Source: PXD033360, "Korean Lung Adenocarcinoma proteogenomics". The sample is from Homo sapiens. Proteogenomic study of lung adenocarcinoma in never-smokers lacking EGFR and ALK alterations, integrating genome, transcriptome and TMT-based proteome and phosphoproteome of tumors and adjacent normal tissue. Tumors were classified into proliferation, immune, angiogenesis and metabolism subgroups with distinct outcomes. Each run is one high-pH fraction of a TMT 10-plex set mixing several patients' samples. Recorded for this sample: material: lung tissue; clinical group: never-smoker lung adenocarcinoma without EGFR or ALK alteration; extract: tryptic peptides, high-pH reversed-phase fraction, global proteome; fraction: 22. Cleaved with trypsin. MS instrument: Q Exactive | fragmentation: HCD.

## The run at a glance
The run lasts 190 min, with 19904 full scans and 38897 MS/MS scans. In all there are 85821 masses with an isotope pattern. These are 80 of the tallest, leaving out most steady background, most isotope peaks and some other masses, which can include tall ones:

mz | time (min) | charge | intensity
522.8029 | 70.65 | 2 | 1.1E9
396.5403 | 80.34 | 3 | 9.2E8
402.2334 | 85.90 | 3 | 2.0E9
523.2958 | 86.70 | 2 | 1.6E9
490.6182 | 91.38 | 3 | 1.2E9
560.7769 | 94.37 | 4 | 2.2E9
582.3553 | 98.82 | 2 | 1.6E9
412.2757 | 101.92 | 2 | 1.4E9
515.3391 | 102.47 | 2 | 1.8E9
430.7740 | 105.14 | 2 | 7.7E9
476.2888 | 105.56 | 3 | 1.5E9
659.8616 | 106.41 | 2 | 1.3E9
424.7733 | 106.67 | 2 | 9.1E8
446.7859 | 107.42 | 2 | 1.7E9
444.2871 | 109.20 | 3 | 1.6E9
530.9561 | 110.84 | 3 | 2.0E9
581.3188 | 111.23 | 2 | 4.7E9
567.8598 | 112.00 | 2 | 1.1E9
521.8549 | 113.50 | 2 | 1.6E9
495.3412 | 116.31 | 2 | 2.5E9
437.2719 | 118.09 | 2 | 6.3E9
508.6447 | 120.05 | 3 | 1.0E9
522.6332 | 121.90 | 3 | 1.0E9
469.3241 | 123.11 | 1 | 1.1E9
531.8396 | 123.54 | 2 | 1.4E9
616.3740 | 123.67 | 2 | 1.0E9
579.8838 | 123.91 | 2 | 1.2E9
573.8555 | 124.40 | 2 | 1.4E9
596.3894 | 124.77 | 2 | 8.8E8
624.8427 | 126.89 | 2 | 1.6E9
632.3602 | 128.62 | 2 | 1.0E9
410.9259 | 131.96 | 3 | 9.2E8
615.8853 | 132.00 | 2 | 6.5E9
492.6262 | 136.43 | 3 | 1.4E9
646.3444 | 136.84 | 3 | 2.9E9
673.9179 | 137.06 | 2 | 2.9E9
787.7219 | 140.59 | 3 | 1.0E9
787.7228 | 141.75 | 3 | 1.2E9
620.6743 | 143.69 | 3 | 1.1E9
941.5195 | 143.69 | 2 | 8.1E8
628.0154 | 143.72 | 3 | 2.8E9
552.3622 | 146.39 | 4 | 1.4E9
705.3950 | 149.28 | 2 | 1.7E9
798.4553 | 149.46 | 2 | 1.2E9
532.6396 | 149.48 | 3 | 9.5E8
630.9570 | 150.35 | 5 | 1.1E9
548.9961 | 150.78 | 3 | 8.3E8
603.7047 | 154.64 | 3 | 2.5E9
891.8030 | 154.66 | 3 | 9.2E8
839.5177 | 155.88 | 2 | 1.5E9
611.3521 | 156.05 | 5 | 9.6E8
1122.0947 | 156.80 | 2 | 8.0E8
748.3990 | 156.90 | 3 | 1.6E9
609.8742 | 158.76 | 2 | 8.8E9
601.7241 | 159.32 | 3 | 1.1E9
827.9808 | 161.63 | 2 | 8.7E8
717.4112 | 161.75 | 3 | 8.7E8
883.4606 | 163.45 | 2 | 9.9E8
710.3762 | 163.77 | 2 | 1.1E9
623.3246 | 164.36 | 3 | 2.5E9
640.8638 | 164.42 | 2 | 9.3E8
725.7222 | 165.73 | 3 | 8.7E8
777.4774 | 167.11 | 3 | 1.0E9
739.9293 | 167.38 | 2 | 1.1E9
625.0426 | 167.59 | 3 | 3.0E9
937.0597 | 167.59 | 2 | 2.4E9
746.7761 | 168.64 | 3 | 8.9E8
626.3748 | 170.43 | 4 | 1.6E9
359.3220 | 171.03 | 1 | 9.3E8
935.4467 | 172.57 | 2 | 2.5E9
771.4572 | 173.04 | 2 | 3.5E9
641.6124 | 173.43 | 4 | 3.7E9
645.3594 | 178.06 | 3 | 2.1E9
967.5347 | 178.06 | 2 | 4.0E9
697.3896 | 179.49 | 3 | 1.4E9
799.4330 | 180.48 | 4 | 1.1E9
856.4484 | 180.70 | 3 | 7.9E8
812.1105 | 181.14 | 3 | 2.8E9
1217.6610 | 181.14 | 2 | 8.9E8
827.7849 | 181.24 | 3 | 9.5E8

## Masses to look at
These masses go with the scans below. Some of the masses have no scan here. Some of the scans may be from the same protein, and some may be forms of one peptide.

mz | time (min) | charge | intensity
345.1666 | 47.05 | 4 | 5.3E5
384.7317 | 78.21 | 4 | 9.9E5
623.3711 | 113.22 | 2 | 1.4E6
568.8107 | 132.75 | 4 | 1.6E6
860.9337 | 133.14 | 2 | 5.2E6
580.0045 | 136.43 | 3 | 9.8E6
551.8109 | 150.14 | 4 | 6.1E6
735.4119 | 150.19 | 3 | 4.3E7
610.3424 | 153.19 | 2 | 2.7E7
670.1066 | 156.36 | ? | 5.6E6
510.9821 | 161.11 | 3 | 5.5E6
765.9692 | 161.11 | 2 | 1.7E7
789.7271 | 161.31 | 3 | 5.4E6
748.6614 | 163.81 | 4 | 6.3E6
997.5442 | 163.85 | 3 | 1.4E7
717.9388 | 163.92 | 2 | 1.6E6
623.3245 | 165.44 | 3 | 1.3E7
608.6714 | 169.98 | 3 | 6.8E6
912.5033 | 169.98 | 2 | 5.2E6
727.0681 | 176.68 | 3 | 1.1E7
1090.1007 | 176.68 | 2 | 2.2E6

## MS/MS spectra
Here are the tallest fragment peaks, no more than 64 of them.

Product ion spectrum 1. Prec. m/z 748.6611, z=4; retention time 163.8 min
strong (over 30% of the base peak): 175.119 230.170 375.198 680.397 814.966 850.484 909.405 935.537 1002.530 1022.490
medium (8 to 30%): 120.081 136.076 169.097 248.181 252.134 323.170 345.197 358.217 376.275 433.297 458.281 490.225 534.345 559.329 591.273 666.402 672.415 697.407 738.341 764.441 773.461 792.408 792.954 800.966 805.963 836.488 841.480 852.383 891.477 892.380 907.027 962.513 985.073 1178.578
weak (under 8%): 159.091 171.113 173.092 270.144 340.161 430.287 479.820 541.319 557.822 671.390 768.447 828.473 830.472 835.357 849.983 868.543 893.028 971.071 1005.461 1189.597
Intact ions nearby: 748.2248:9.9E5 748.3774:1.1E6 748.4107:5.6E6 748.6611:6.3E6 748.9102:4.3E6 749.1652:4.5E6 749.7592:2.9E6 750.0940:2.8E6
Top candidate: [TMT6plex]-DITLTNDK[TMT6plex]PATAIGVIGNFTDAER at M+1
Est. probability: 0.99
Peak labels: {"175.119": "y1", "375.198": "y3", "490.225": "y4", "591.273": "y5", "738.341": "y6", "852.383": "y7", "909.405": "y8", "1022.490": "y9", "1178.578": "y11", "345.197": "b1", "458.281": "b2", "559.329": "b3", "672.415": "b4", "773.461": "b5", "1002.530": "b7", "680.397": "b8^2", "764.441": "b10^2", "814.966": "b11^2", "850.484": "b12^2", "907.027": "b13^2", "935.537": "b14^2", "985.073": "b15^2", "835.357": "y7-NH3", "892.380": "y8-NH3", "1005.461": "y9-NH3", "541.319": "b3-H2O", "671.390": "b8-H2O^2", "805.963": "b11-H2O^2", "841.480": "b12-H2O^2", "430.287": "a2", "169.097": "internal PA", "171.113": "internal IG", "173.092": "internal AT", "252.134": "internal PAT-H2O", "270.144": "internal PAT", "120.081": "Imm-F", "230.170": "intact tag"}

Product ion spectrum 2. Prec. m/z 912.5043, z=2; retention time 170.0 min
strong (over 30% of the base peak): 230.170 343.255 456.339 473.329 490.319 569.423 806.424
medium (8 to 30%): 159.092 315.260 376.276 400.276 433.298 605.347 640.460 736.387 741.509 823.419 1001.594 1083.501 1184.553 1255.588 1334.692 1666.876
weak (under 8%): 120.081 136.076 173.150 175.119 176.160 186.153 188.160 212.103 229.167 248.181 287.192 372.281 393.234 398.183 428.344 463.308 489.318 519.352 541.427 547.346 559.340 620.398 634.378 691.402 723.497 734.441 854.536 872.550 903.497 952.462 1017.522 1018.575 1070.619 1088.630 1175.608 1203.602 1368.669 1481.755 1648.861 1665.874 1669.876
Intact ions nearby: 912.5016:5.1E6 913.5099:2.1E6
Top candidate: [TMT6plex]-LLLATMESMN[Deamidated]GGK[TMT6plex]
Est. probability: 0.99
Peak labels: {"376.276": "y1", "433.298": "y2", "490.319": "y3", "605.347": "y4", "736.387": "y5", "823.419": "y6", "952.462": "y7", "1083.501": "y8", "1184.553": "y9", "1255.588": "y10", "1368.669": "y11", "1481.755": "y12", "343.255": "b1", "456.339": "b2", "569.423": "b3", "640.460": "b4", "741.509": "b5", "872.550": "b6", "1001.594": "b7", "1088.630": "b8", "1334.692": "b10", "723.497": "b5-H2O", "854.536": "b6-H2O", "1070.619": "b8-H2O", "315.260": "a1", "428.344": "a2", "541.427": "a3", "903.497": "precursor-H2O^2", "230.170": "intact tag"}

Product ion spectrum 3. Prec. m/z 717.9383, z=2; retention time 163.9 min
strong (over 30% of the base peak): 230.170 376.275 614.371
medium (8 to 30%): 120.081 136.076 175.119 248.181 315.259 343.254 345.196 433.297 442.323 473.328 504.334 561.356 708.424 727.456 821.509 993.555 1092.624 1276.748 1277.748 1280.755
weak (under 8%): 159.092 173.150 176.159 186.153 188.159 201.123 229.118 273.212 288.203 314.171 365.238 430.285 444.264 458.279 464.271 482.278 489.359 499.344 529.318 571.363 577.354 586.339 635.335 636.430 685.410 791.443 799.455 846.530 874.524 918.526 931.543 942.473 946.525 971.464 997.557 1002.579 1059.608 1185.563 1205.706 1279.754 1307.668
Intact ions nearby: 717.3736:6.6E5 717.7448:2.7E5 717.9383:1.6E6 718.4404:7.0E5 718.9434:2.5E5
Top candidate: [TMT6plex]-IVGDLFGAGK[TMT6plex]
Est. probability: 0.99
Peak labels: {"376.275": "y1", "433.297": "y2", "504.334": "y3", "561.356": "y4", "708.424": "y5", "821.509": "y6", "993.555": "y8", "1092.624": "y9", "343.254": "b1", "442.323": "b2", "499.344": "b3", "614.371": "b4", "727.456": "b5", "874.524": "b6", "931.543": "b7", "1002.579": "b8", "1059.608": "b9", "918.526": "y7-H2O", "315.259": "a1", "846.530": "a6", "201.123": "internal DL-CO", "229.118": "internal DL", "120.081": "Imm-F", "230.170": "intact tag"}

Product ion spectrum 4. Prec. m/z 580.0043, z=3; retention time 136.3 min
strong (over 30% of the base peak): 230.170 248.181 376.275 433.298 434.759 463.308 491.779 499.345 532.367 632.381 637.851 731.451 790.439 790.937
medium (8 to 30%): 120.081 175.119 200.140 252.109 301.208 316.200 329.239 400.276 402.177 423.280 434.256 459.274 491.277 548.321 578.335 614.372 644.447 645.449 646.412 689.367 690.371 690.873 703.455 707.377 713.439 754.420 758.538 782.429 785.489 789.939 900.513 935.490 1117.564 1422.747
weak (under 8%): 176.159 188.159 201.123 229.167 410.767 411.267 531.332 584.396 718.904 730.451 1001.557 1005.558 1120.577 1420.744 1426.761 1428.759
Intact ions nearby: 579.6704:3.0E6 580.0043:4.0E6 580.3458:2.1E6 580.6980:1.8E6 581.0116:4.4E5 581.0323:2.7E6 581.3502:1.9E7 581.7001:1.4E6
Top candidate: [TMT6plex]-AVVFRDIEDSK[TMT6plex] at M+1
Est. probability: 0.99
Peak labels: {"376.275": "y1", "463.308": "y2", "578.335": "y3", "707.377": "y4", "935.490": "y6", "718.904": "y10^2", "301.208": "b1", "400.276": "b2", "499.345": "b3", "646.412": "b4", "459.274": "b6^2", "637.851": "b9^2", "689.367": "y4-H2O", "785.489": "b5-NH3", "900.513": "b6-NH3", "120.081": "Imm-F", "230.170": "intact tag", "690.371": "y4-H2O iso1"}

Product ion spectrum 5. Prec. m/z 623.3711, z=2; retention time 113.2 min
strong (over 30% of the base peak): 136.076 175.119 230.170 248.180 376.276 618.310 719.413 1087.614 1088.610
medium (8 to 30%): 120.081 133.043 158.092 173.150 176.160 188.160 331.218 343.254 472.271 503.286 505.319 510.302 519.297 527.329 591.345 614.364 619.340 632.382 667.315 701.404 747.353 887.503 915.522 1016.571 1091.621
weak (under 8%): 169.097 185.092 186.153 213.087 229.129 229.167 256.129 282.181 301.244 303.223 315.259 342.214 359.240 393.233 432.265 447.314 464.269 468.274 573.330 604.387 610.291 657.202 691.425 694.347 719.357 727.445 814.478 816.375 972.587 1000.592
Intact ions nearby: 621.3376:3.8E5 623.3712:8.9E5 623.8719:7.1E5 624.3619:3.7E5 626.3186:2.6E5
Top candidate: [TMT6plex]-TTSISPALAR
Est. probability: 0.99
Peak labels: {"175.119": "y1", "359.240": "y3", "527.329": "y5", "614.364": "y6", "727.445": "y7", "814.478": "y8", "915.522": "y9", "331.218": "b1", "432.265": "b2", "519.297": "b3", "632.382": "b4", "719.413": "b5", "887.503": "b7", "1000.592": "b8", "158.092": "y1-NH3", "229.129": "y2-NH3", "342.214": "y3-NH3", "510.302": "y5-NH3", "701.404": "b5-H2O", "303.223": "a1", "604.387": "a4", "972.587": "a8", "256.129": "internal SPA", "282.181": "internal PAL", "230.170": "intact tag"}

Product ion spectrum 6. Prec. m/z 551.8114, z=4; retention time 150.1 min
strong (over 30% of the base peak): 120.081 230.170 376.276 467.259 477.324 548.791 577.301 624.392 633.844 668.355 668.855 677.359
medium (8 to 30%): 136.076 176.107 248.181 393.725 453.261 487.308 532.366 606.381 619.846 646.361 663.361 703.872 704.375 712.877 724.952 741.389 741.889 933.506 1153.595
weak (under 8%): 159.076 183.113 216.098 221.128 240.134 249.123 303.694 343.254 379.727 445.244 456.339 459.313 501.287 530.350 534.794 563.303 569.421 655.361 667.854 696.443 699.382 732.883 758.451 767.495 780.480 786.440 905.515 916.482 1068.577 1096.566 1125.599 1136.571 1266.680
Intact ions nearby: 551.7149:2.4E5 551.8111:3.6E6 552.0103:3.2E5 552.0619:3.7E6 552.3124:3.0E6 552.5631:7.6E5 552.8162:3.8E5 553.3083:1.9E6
Top candidate: [TMT6plex]-RANNTFYGLSAGVFTK[TMT6plex]
Est. probability: 0.99
Peak labels: {"376.276": "y1", "477.324": "y2", "624.392": "y3", "780.480": "y5", "786.440": "b5", "393.725": "b5^2", "933.506": "b6", "467.259": "b6^2", "1096.566": "b7", "548.791": "b7^2", "1153.595": "b8", "577.301": "b8^2", "1266.680": "b9", "633.844": "b9^2", "677.359": "b10^2", "712.877": "b11^2", "741.389": "b12^2", "459.313": "y2-H2O", "606.381": "y3-H2O", "303.694": "y3-H2O^2", "916.482": "b6-NH3", "1136.571": "b8-NH3", "703.872": "b11-H2O^2", "758.451": "a5", "905.515": "a6", "1068.577": "a7", "1125.599": "a8", "159.076": "internal SA", "216.098": "internal NT", "221.128": "internal TF-CO", "249.123": "internal TF", "120.081": "Imm-F", "136.076": "Imm-Y", "230.170": "intact tag", "704.375": "b11-H2O^2 iso1", "741.889": "b12^2 iso1"}

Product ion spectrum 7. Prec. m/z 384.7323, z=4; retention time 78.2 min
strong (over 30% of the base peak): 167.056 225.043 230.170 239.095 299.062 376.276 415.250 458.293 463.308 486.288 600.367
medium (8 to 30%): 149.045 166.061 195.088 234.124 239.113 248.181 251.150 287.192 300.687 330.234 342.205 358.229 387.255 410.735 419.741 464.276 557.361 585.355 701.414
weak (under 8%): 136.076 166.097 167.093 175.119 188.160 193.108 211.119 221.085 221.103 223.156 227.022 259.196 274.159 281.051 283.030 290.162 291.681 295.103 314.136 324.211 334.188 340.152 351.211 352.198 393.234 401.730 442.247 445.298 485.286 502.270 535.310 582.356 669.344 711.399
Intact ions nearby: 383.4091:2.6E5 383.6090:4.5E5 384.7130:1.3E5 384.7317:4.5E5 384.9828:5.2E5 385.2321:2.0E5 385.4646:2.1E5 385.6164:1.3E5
Top candidate: [TMT6plex]-GAGAVIHTHSK[TMT6plex]
Est. probability: 0.99
Peak labels: {"376.276": "y1", "463.308": "y2", "600.367": "y3", "300.687": "y3^2", "701.414": "y4", "351.211": "y4^2", "419.741": "y5^2", "287.192": "b1", "358.229": "b2", "415.250": "b3", "486.288": "b4", "585.355": "b5", "445.298": "y2-H2O", "582.356": "y3-H2O", "291.681": "y3-H2O^2", "342.205": "y4-H2O^2", "410.735": "y5-H2O^2", "259.196": "a1", "330.234": "a2", "387.255": "a3", "458.293": "a4", "557.361": "a5", "211.119": "internal HT-CO", "221.103": "internal HT-H2O", "223.156": "internal IH-CO", "239.113": "internal HT", "251.150": "internal IH", "334.188": "internal IHT-H2O", "352.198": "internal IHT", "230.170": "intact tag"}

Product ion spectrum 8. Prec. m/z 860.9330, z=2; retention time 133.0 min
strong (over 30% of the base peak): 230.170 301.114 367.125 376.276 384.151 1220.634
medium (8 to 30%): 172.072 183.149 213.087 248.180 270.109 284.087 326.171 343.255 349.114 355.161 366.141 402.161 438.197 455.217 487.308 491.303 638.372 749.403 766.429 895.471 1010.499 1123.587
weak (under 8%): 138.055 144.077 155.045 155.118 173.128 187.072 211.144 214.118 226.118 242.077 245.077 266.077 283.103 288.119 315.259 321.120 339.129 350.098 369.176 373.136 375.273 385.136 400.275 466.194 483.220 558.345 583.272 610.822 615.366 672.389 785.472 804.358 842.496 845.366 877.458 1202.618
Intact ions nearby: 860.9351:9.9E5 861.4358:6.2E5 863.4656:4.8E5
Top candidate: NGETVPIDEQFDK[TMT6plex]
Est. probability: 0.99
Peak labels: {"376.276": "y1", "491.303": "y2", "638.372": "y3", "766.429": "y4", "895.471": "y5", "1010.499": "y6", "1123.587": "y7", "1220.634": "y8", "610.822": "y8^2", "172.072": "b2", "301.114": "b3", "402.161": "b4", "749.403": "y4-NH3", "877.458": "y5-H2O", "1202.618": "y8-H2O", "155.045": "b2-NH3", "283.103": "b3-H2O", "284.087": "b3-NH3", "384.151": "b4-H2O", "385.136": "b4-NH3", "483.220": "b5-H2O", "144.077": "a2", "183.149": "internal PI-CO", "187.072": "internal GE", "211.144": "internal PI", "245.077": "internal DE", "270.109": "internal GET-H2O", "288.119": "internal GET", "326.171": "internal PID", "373.136": "internal DEQ", "455.217": "internal PIDE", "583.272": "internal PIDEQ", "230.170": "intact tag"}

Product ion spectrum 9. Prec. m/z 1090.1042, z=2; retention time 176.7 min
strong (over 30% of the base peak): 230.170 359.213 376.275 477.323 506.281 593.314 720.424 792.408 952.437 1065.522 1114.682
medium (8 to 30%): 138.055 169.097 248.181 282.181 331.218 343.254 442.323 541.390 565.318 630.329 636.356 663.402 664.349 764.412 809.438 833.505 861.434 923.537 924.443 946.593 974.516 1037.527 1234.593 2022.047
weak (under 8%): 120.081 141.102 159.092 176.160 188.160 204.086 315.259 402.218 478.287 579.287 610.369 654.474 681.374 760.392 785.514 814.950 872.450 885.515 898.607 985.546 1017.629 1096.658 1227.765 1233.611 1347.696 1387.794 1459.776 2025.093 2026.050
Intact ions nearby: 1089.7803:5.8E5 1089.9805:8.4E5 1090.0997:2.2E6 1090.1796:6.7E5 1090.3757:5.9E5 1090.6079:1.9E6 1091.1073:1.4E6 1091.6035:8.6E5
Top candidate: [TMT6plex]-EFSAQC[Carbamidomethyl]IPALLGWTK[TMT6plex]
Est. probability: 0.99
Peak labels: {"376.275": "y1", "477.323": "y2", "663.402": "y3", "720.424": "y4", "833.505": "y5", "946.593": "y6", "1017.629": "y7", "1114.682": "y8", "1227.765": "y9", "1387.794": "y10", "359.213": "b1", "506.281": "b2", "593.314": "b3", "664.349": "b4", "792.408": "b5", "952.437": "b6", "1065.522": "b7", "1233.611": "b9", "1459.776": "b11", "331.218": "a1", "478.287": "a2", "565.318": "a3", "636.356": "a4", "764.412": "a5", "924.443": "a6", "1037.527": "a7", "141.102": "internal PA-CO", "169.097": "internal PA", "282.181": "internal IPA", "120.081": "Imm-F", "159.092": "Imm-W", "230.170": "intact tag"}

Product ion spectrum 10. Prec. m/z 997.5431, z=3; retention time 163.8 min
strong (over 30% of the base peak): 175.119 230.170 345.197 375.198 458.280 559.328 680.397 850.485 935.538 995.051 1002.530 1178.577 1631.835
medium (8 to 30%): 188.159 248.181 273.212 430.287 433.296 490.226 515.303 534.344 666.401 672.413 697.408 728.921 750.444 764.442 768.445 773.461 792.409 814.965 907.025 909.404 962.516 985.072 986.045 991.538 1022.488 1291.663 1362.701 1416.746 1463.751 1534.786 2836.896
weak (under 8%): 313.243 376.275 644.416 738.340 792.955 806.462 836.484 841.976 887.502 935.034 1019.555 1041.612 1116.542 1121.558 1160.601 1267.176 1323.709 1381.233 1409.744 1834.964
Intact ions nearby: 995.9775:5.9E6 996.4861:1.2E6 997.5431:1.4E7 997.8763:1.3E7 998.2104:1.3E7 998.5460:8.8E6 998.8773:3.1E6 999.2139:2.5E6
Top candidate: [TMT6plex]-DITLTNDK[TMT6plex]PATAIGVIGNFTDAER
Est. probability: 0.99
Peak labels: {"175.119": "y1", "375.198": "y3", "490.226": "y4", "738.340": "y6", "909.404": "y8", "1022.488": "y9", "1121.558": "y10", "1178.577": "y11", "1291.663": "y12", "1362.701": "y13", "1463.751": "y14", "1534.786": "y15", "1631.835": "y16", "995.051": "y17^2", "1267.176": "y22^2", "1323.709": "y23^2", "345.197": "b1", "458.280": "b2", "559.328": "b3", "672.413": "b4", "773.461": "b5", "887.502": "b6", "1002.530": "b7", "680.397": "b8^2", "728.921": "b9^2", "764.442": "b10^2", "814.965": "b11^2", "850.485": "b12^2", "907.025": "b13^2", "935.538": "b14^2", "985.072": "b15^2", "1041.612": "b16^2", "986.045": "y17-H2O^2", "841.976": "b12-NH3^2", "430.287": "a2", "644.416": "a4", "991.538": "precursor-H2O^3", "230.170": "intact tag"}

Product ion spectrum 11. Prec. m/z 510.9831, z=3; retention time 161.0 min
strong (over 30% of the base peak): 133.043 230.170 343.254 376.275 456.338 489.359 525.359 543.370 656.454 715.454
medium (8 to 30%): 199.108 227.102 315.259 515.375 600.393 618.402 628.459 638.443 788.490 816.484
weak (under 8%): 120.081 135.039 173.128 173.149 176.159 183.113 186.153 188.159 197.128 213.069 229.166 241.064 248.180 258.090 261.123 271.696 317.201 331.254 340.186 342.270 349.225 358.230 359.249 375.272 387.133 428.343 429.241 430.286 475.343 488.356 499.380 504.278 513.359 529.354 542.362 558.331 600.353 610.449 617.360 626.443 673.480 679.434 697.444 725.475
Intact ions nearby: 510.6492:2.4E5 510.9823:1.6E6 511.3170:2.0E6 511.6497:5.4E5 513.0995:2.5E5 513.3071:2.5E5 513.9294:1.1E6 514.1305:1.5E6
Top candidate: [TMT6plex]-ILSLC[Carbamidomethyl]PEIK[TMT6plex]
Est. probability: 0.99
Peak labels: {"376.275": "y1", "489.359": "y2", "618.402": "y3", "715.454": "y4", "358.230": "y4^2", "343.254": "b1", "456.338": "b2", "543.370": "b3", "656.454": "b4", "816.484": "b5", "359.249": "y1-NH3", "600.393": "y3-H2O", "697.444": "y4-H2O", "349.225": "y4-H2O^2", "429.241": "y5-H2O^2", "525.359": "b3-H2O", "638.443": "b4-H2O", "315.259": "a1", "428.343": "a2", "515.375": "a3", "628.459": "a4", "788.490": "a5", "199.108": "internal PE-CO", "227.102": "internal PE", "258.090": "internal C[Carbamidomethyl]P", "340.186": "internal PEI", "387.133": "internal C[Carbamidomethyl]PE", "133.043": "Imm-C(cam)", "230.170": "intact tag"}

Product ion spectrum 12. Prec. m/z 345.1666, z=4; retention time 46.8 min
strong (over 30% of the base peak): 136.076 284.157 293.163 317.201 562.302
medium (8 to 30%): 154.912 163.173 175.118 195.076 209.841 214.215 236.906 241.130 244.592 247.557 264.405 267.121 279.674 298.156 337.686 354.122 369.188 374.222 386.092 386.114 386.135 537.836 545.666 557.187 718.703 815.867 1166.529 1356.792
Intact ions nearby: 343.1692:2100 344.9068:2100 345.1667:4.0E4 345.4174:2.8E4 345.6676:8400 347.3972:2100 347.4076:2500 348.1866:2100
Top candidate: not identified

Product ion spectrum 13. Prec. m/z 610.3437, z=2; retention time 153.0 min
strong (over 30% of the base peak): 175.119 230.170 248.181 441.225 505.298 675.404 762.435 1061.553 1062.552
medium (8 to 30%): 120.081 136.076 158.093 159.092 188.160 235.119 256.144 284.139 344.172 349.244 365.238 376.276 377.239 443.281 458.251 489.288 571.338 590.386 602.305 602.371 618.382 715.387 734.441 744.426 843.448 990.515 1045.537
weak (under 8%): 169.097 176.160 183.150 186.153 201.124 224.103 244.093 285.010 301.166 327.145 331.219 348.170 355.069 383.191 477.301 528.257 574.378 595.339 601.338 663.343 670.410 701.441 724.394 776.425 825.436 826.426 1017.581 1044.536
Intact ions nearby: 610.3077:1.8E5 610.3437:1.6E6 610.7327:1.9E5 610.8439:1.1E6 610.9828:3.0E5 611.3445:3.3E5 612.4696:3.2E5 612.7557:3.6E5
Top candidate: [TMT6plex]-FQIGSPWR
Est. probability: 0.65
Other contenders: [TMT6plex]-FQLGSPWR, probability 0.35
The sequence fits with Ile and with Leu.
Peak labels under the best match: {"175.119": "y1", "458.251": "y3", "602.305": "y5", "715.387": "y6", "843.448": "y7", "377.239": "b1", "505.298": "b2", "618.382": "b3", "675.404": "b4", "762.435": "b5", "158.093": "y1-NH3", "344.172": "y2-NH3", "441.225": "y3-NH3", "528.257": "y4-NH3", "825.436": "y7-H2O", "826.426": "y7-NH3", "744.426": "b5-H2O", "349.244": "a1", "477.301": "a2", "590.386": "a3", "734.441": "a5", "601.338": "precursor-H2O^2", "256.144": "internal PW-CO", "284.139": "internal PW", "120.081": "Imm-F", "159.092": "Imm-W", "230.170": "intact tag"}

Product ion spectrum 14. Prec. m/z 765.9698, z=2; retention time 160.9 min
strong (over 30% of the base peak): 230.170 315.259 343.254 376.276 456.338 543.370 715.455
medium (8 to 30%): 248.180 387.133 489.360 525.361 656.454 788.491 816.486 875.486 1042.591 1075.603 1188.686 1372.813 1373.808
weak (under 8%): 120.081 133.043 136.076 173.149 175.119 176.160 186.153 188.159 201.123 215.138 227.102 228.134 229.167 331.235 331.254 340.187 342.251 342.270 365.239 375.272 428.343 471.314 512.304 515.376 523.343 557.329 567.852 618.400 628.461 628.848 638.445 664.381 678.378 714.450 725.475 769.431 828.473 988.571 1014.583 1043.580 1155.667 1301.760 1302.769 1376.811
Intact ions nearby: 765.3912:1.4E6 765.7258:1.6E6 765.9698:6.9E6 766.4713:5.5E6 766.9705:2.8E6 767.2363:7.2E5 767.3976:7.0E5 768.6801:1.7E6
The same neutral mass as scan 11, at another charge and at about the same time. The peaks in common include scan 11's b2, b3, b4, b5, y1, y2, y3 and y4.
Top candidate: [TMT6plex]-ILSLC[Carbamidomethyl]PEIK[TMT6plex]
Est. probability: 0.99
Peak labels: {"376.276": "y1", "489.360": "y2", "618.400": "y3", "715.455": "y4", "875.486": "y5", "988.571": "y6", "1075.603": "y7", "1188.686": "y8", "343.254": "b1", "456.338": "b2", "543.370": "b3", "656.454": "b4", "816.486": "b5", "1155.667": "b8", "525.361": "b3-H2O", "638.445": "b4-H2O", "315.259": "a1", "428.343": "a2", "515.376": "a3", "628.461": "a4", "788.491": "a5", "201.123": "internal LS", "227.102": "internal PE", "340.187": "internal PEI", "387.133": "internal C[Carbamidomethyl]PE", "133.043": "Imm-C(cam)", "230.170": "intact tag"}

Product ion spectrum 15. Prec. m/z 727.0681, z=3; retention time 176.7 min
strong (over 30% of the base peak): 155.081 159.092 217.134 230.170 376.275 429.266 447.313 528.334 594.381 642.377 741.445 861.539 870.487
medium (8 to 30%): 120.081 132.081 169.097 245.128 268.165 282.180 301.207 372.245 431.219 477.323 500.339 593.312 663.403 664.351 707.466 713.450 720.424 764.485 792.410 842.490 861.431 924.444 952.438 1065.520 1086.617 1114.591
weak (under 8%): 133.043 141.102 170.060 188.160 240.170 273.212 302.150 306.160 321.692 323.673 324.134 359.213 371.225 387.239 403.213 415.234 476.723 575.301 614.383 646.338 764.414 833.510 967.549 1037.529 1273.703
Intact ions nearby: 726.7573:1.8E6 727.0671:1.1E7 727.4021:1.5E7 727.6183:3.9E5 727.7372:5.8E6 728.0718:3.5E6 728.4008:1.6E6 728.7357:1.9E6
Same neutral mass as scan 9, at another charge and at about the same time. Recurring here: scan 9's b5, b6, b7, y1, y2, y3, y4 and y5.
Top candidate: [TMT6plex]-EFSAQC[Carbamidomethyl]IPALLGWTK[TMT6plex]
Est. probability: 0.99
Peak labels: {"376.275": "y1", "477.323": "y2", "663.403": "y3", "720.424": "y4", "833.510": "y5", "614.383": "y9^2", "359.213": "b1", "593.312": "b3", "664.351": "b4", "792.410": "b5", "952.438": "b6", "1065.520": "b7", "575.301": "b3-H2O", "646.338": "b4-H2O", "764.414": "a5", "924.444": "a6", "1037.529": "a7", "282.180": "internal IPA", "120.081": "Imm-F", "133.043": "Imm-C(cam)", "159.092": "Imm-W", "230.170": "intact tag"}

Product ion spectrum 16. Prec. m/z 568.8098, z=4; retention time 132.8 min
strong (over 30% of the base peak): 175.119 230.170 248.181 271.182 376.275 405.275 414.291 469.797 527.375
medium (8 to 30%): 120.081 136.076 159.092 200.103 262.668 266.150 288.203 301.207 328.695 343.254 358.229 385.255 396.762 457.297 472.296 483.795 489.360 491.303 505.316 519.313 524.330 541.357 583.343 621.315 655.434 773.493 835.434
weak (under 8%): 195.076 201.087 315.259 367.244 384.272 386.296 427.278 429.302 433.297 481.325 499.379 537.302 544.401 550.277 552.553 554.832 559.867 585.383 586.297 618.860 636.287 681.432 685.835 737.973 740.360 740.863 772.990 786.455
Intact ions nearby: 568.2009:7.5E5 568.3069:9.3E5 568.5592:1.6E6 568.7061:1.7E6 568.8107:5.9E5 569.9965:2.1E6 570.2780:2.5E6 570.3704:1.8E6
Top candidate: [TMT6plex]-ALLQM[Oxidation]VEAAGAAEDDPLRR at M+1
Est. probability: 0.90
Peak labels: {"175.119": "y1", "541.357": "y4", "271.182": "y4^2", "328.695": "y5^2", "550.277": "y10^2", "621.315": "y12^2", "685.835": "y13^2", "301.207": "b1", "414.291": "b2", "527.375": "b3", "655.434": "b4", "427.278": "y3-NH3", "524.330": "y4-NH3", "262.668": "y4-NH3^2", "386.296": "a2", "499.379": "a3", "552.553": "precursor-CH4SO^4", "200.103": "internal AAG", "367.244": "internal PLR", "230.170": "intact tag"}

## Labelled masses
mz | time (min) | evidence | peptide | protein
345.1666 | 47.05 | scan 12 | unassigned | -
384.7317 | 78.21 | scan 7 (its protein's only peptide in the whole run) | [TMT6plex]-GAGAVIHTHSK[TMT6plex] | APIP (rests on one peptide)
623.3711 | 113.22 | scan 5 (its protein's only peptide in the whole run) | [TMT6plex]-TTSISPALAR | TNIK (rests on one peptide)
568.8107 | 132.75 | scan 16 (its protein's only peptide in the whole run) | [TMT6plex]-ALLQM[Oxidation]VEAAGAAEDDPLRR at M+1 | SLC4A2 (rests on one peptide)
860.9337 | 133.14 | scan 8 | NGETVPIDEQFDK[TMT6plex] | KIF5B
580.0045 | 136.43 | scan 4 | [TMT6plex]-AVVFRDIEDSK[TMT6plex] at M+1 | LRBA
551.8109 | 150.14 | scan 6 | [TMT6plex]-RANNTFYGLSAGVFTK[TMT6plex] | ALDH1A1
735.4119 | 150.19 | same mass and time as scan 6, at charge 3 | [TMT6plex]-RANNTFYGLSAGVFTK[TMT6plex] | ALDH1A1
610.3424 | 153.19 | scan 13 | [TMT6plex]-FQIGSPWR (I or L uncertain) | ALDH1A1 (or a close relative)
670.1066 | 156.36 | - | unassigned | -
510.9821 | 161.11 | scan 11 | [TMT6plex]-ILSLC[Carbamidomethyl]PEIK[TMT6plex] | PLPBP
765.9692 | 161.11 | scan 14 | [TMT6plex]-ILSLC[Carbamidomethyl]PEIK[TMT6plex] | PLPBP
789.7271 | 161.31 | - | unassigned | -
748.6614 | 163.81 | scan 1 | [TMT6plex]-DITLTNDK[TMT6plex]PATAIGVIGNFTDAER at M+1 | KIF5B
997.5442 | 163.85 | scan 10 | [TMT6plex]-DITLTNDK[TMT6plex]PATAIGVIGNFTDAER | KIF5B
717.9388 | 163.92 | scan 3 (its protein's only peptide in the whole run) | [TMT6plex]-IVGDLFGAGK[TMT6plex] | MTR (rests on one peptide)
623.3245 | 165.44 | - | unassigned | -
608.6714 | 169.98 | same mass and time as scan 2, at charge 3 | [TMT6plex]-LLLATMESMN[Deamidated]GGK[TMT6plex] | ALDH1A1
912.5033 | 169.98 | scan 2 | [TMT6plex]-LLLATMESMN[Deamidated]GGK[TMT6plex] | ALDH1A1
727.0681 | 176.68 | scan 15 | [TMT6plex]-EFSAQC[Carbamidomethyl]IPALLGWTK[TMT6plex] | LTN1
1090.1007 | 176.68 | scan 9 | [TMT6plex]-EFSAQC[Carbamidomethyl]IPALLGWTK[TMT6plex] | LTN1

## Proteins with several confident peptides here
- Scans 1, 8 and 10: 2 peptides of Kinesin-1 heavy chain (KIF5B, P33176). These scans cover residues 370-382 and 395-418 of its 963 residues.
- Scans 2, 6 and 13: 3 peptides of Aldehyde dehydrogenase 1A1 (ALDH1A1, P00352). These scans cover residues 71-78, 101-113 and 420-435 of its 501 residues. 1 of the peptides could also come from a close relative.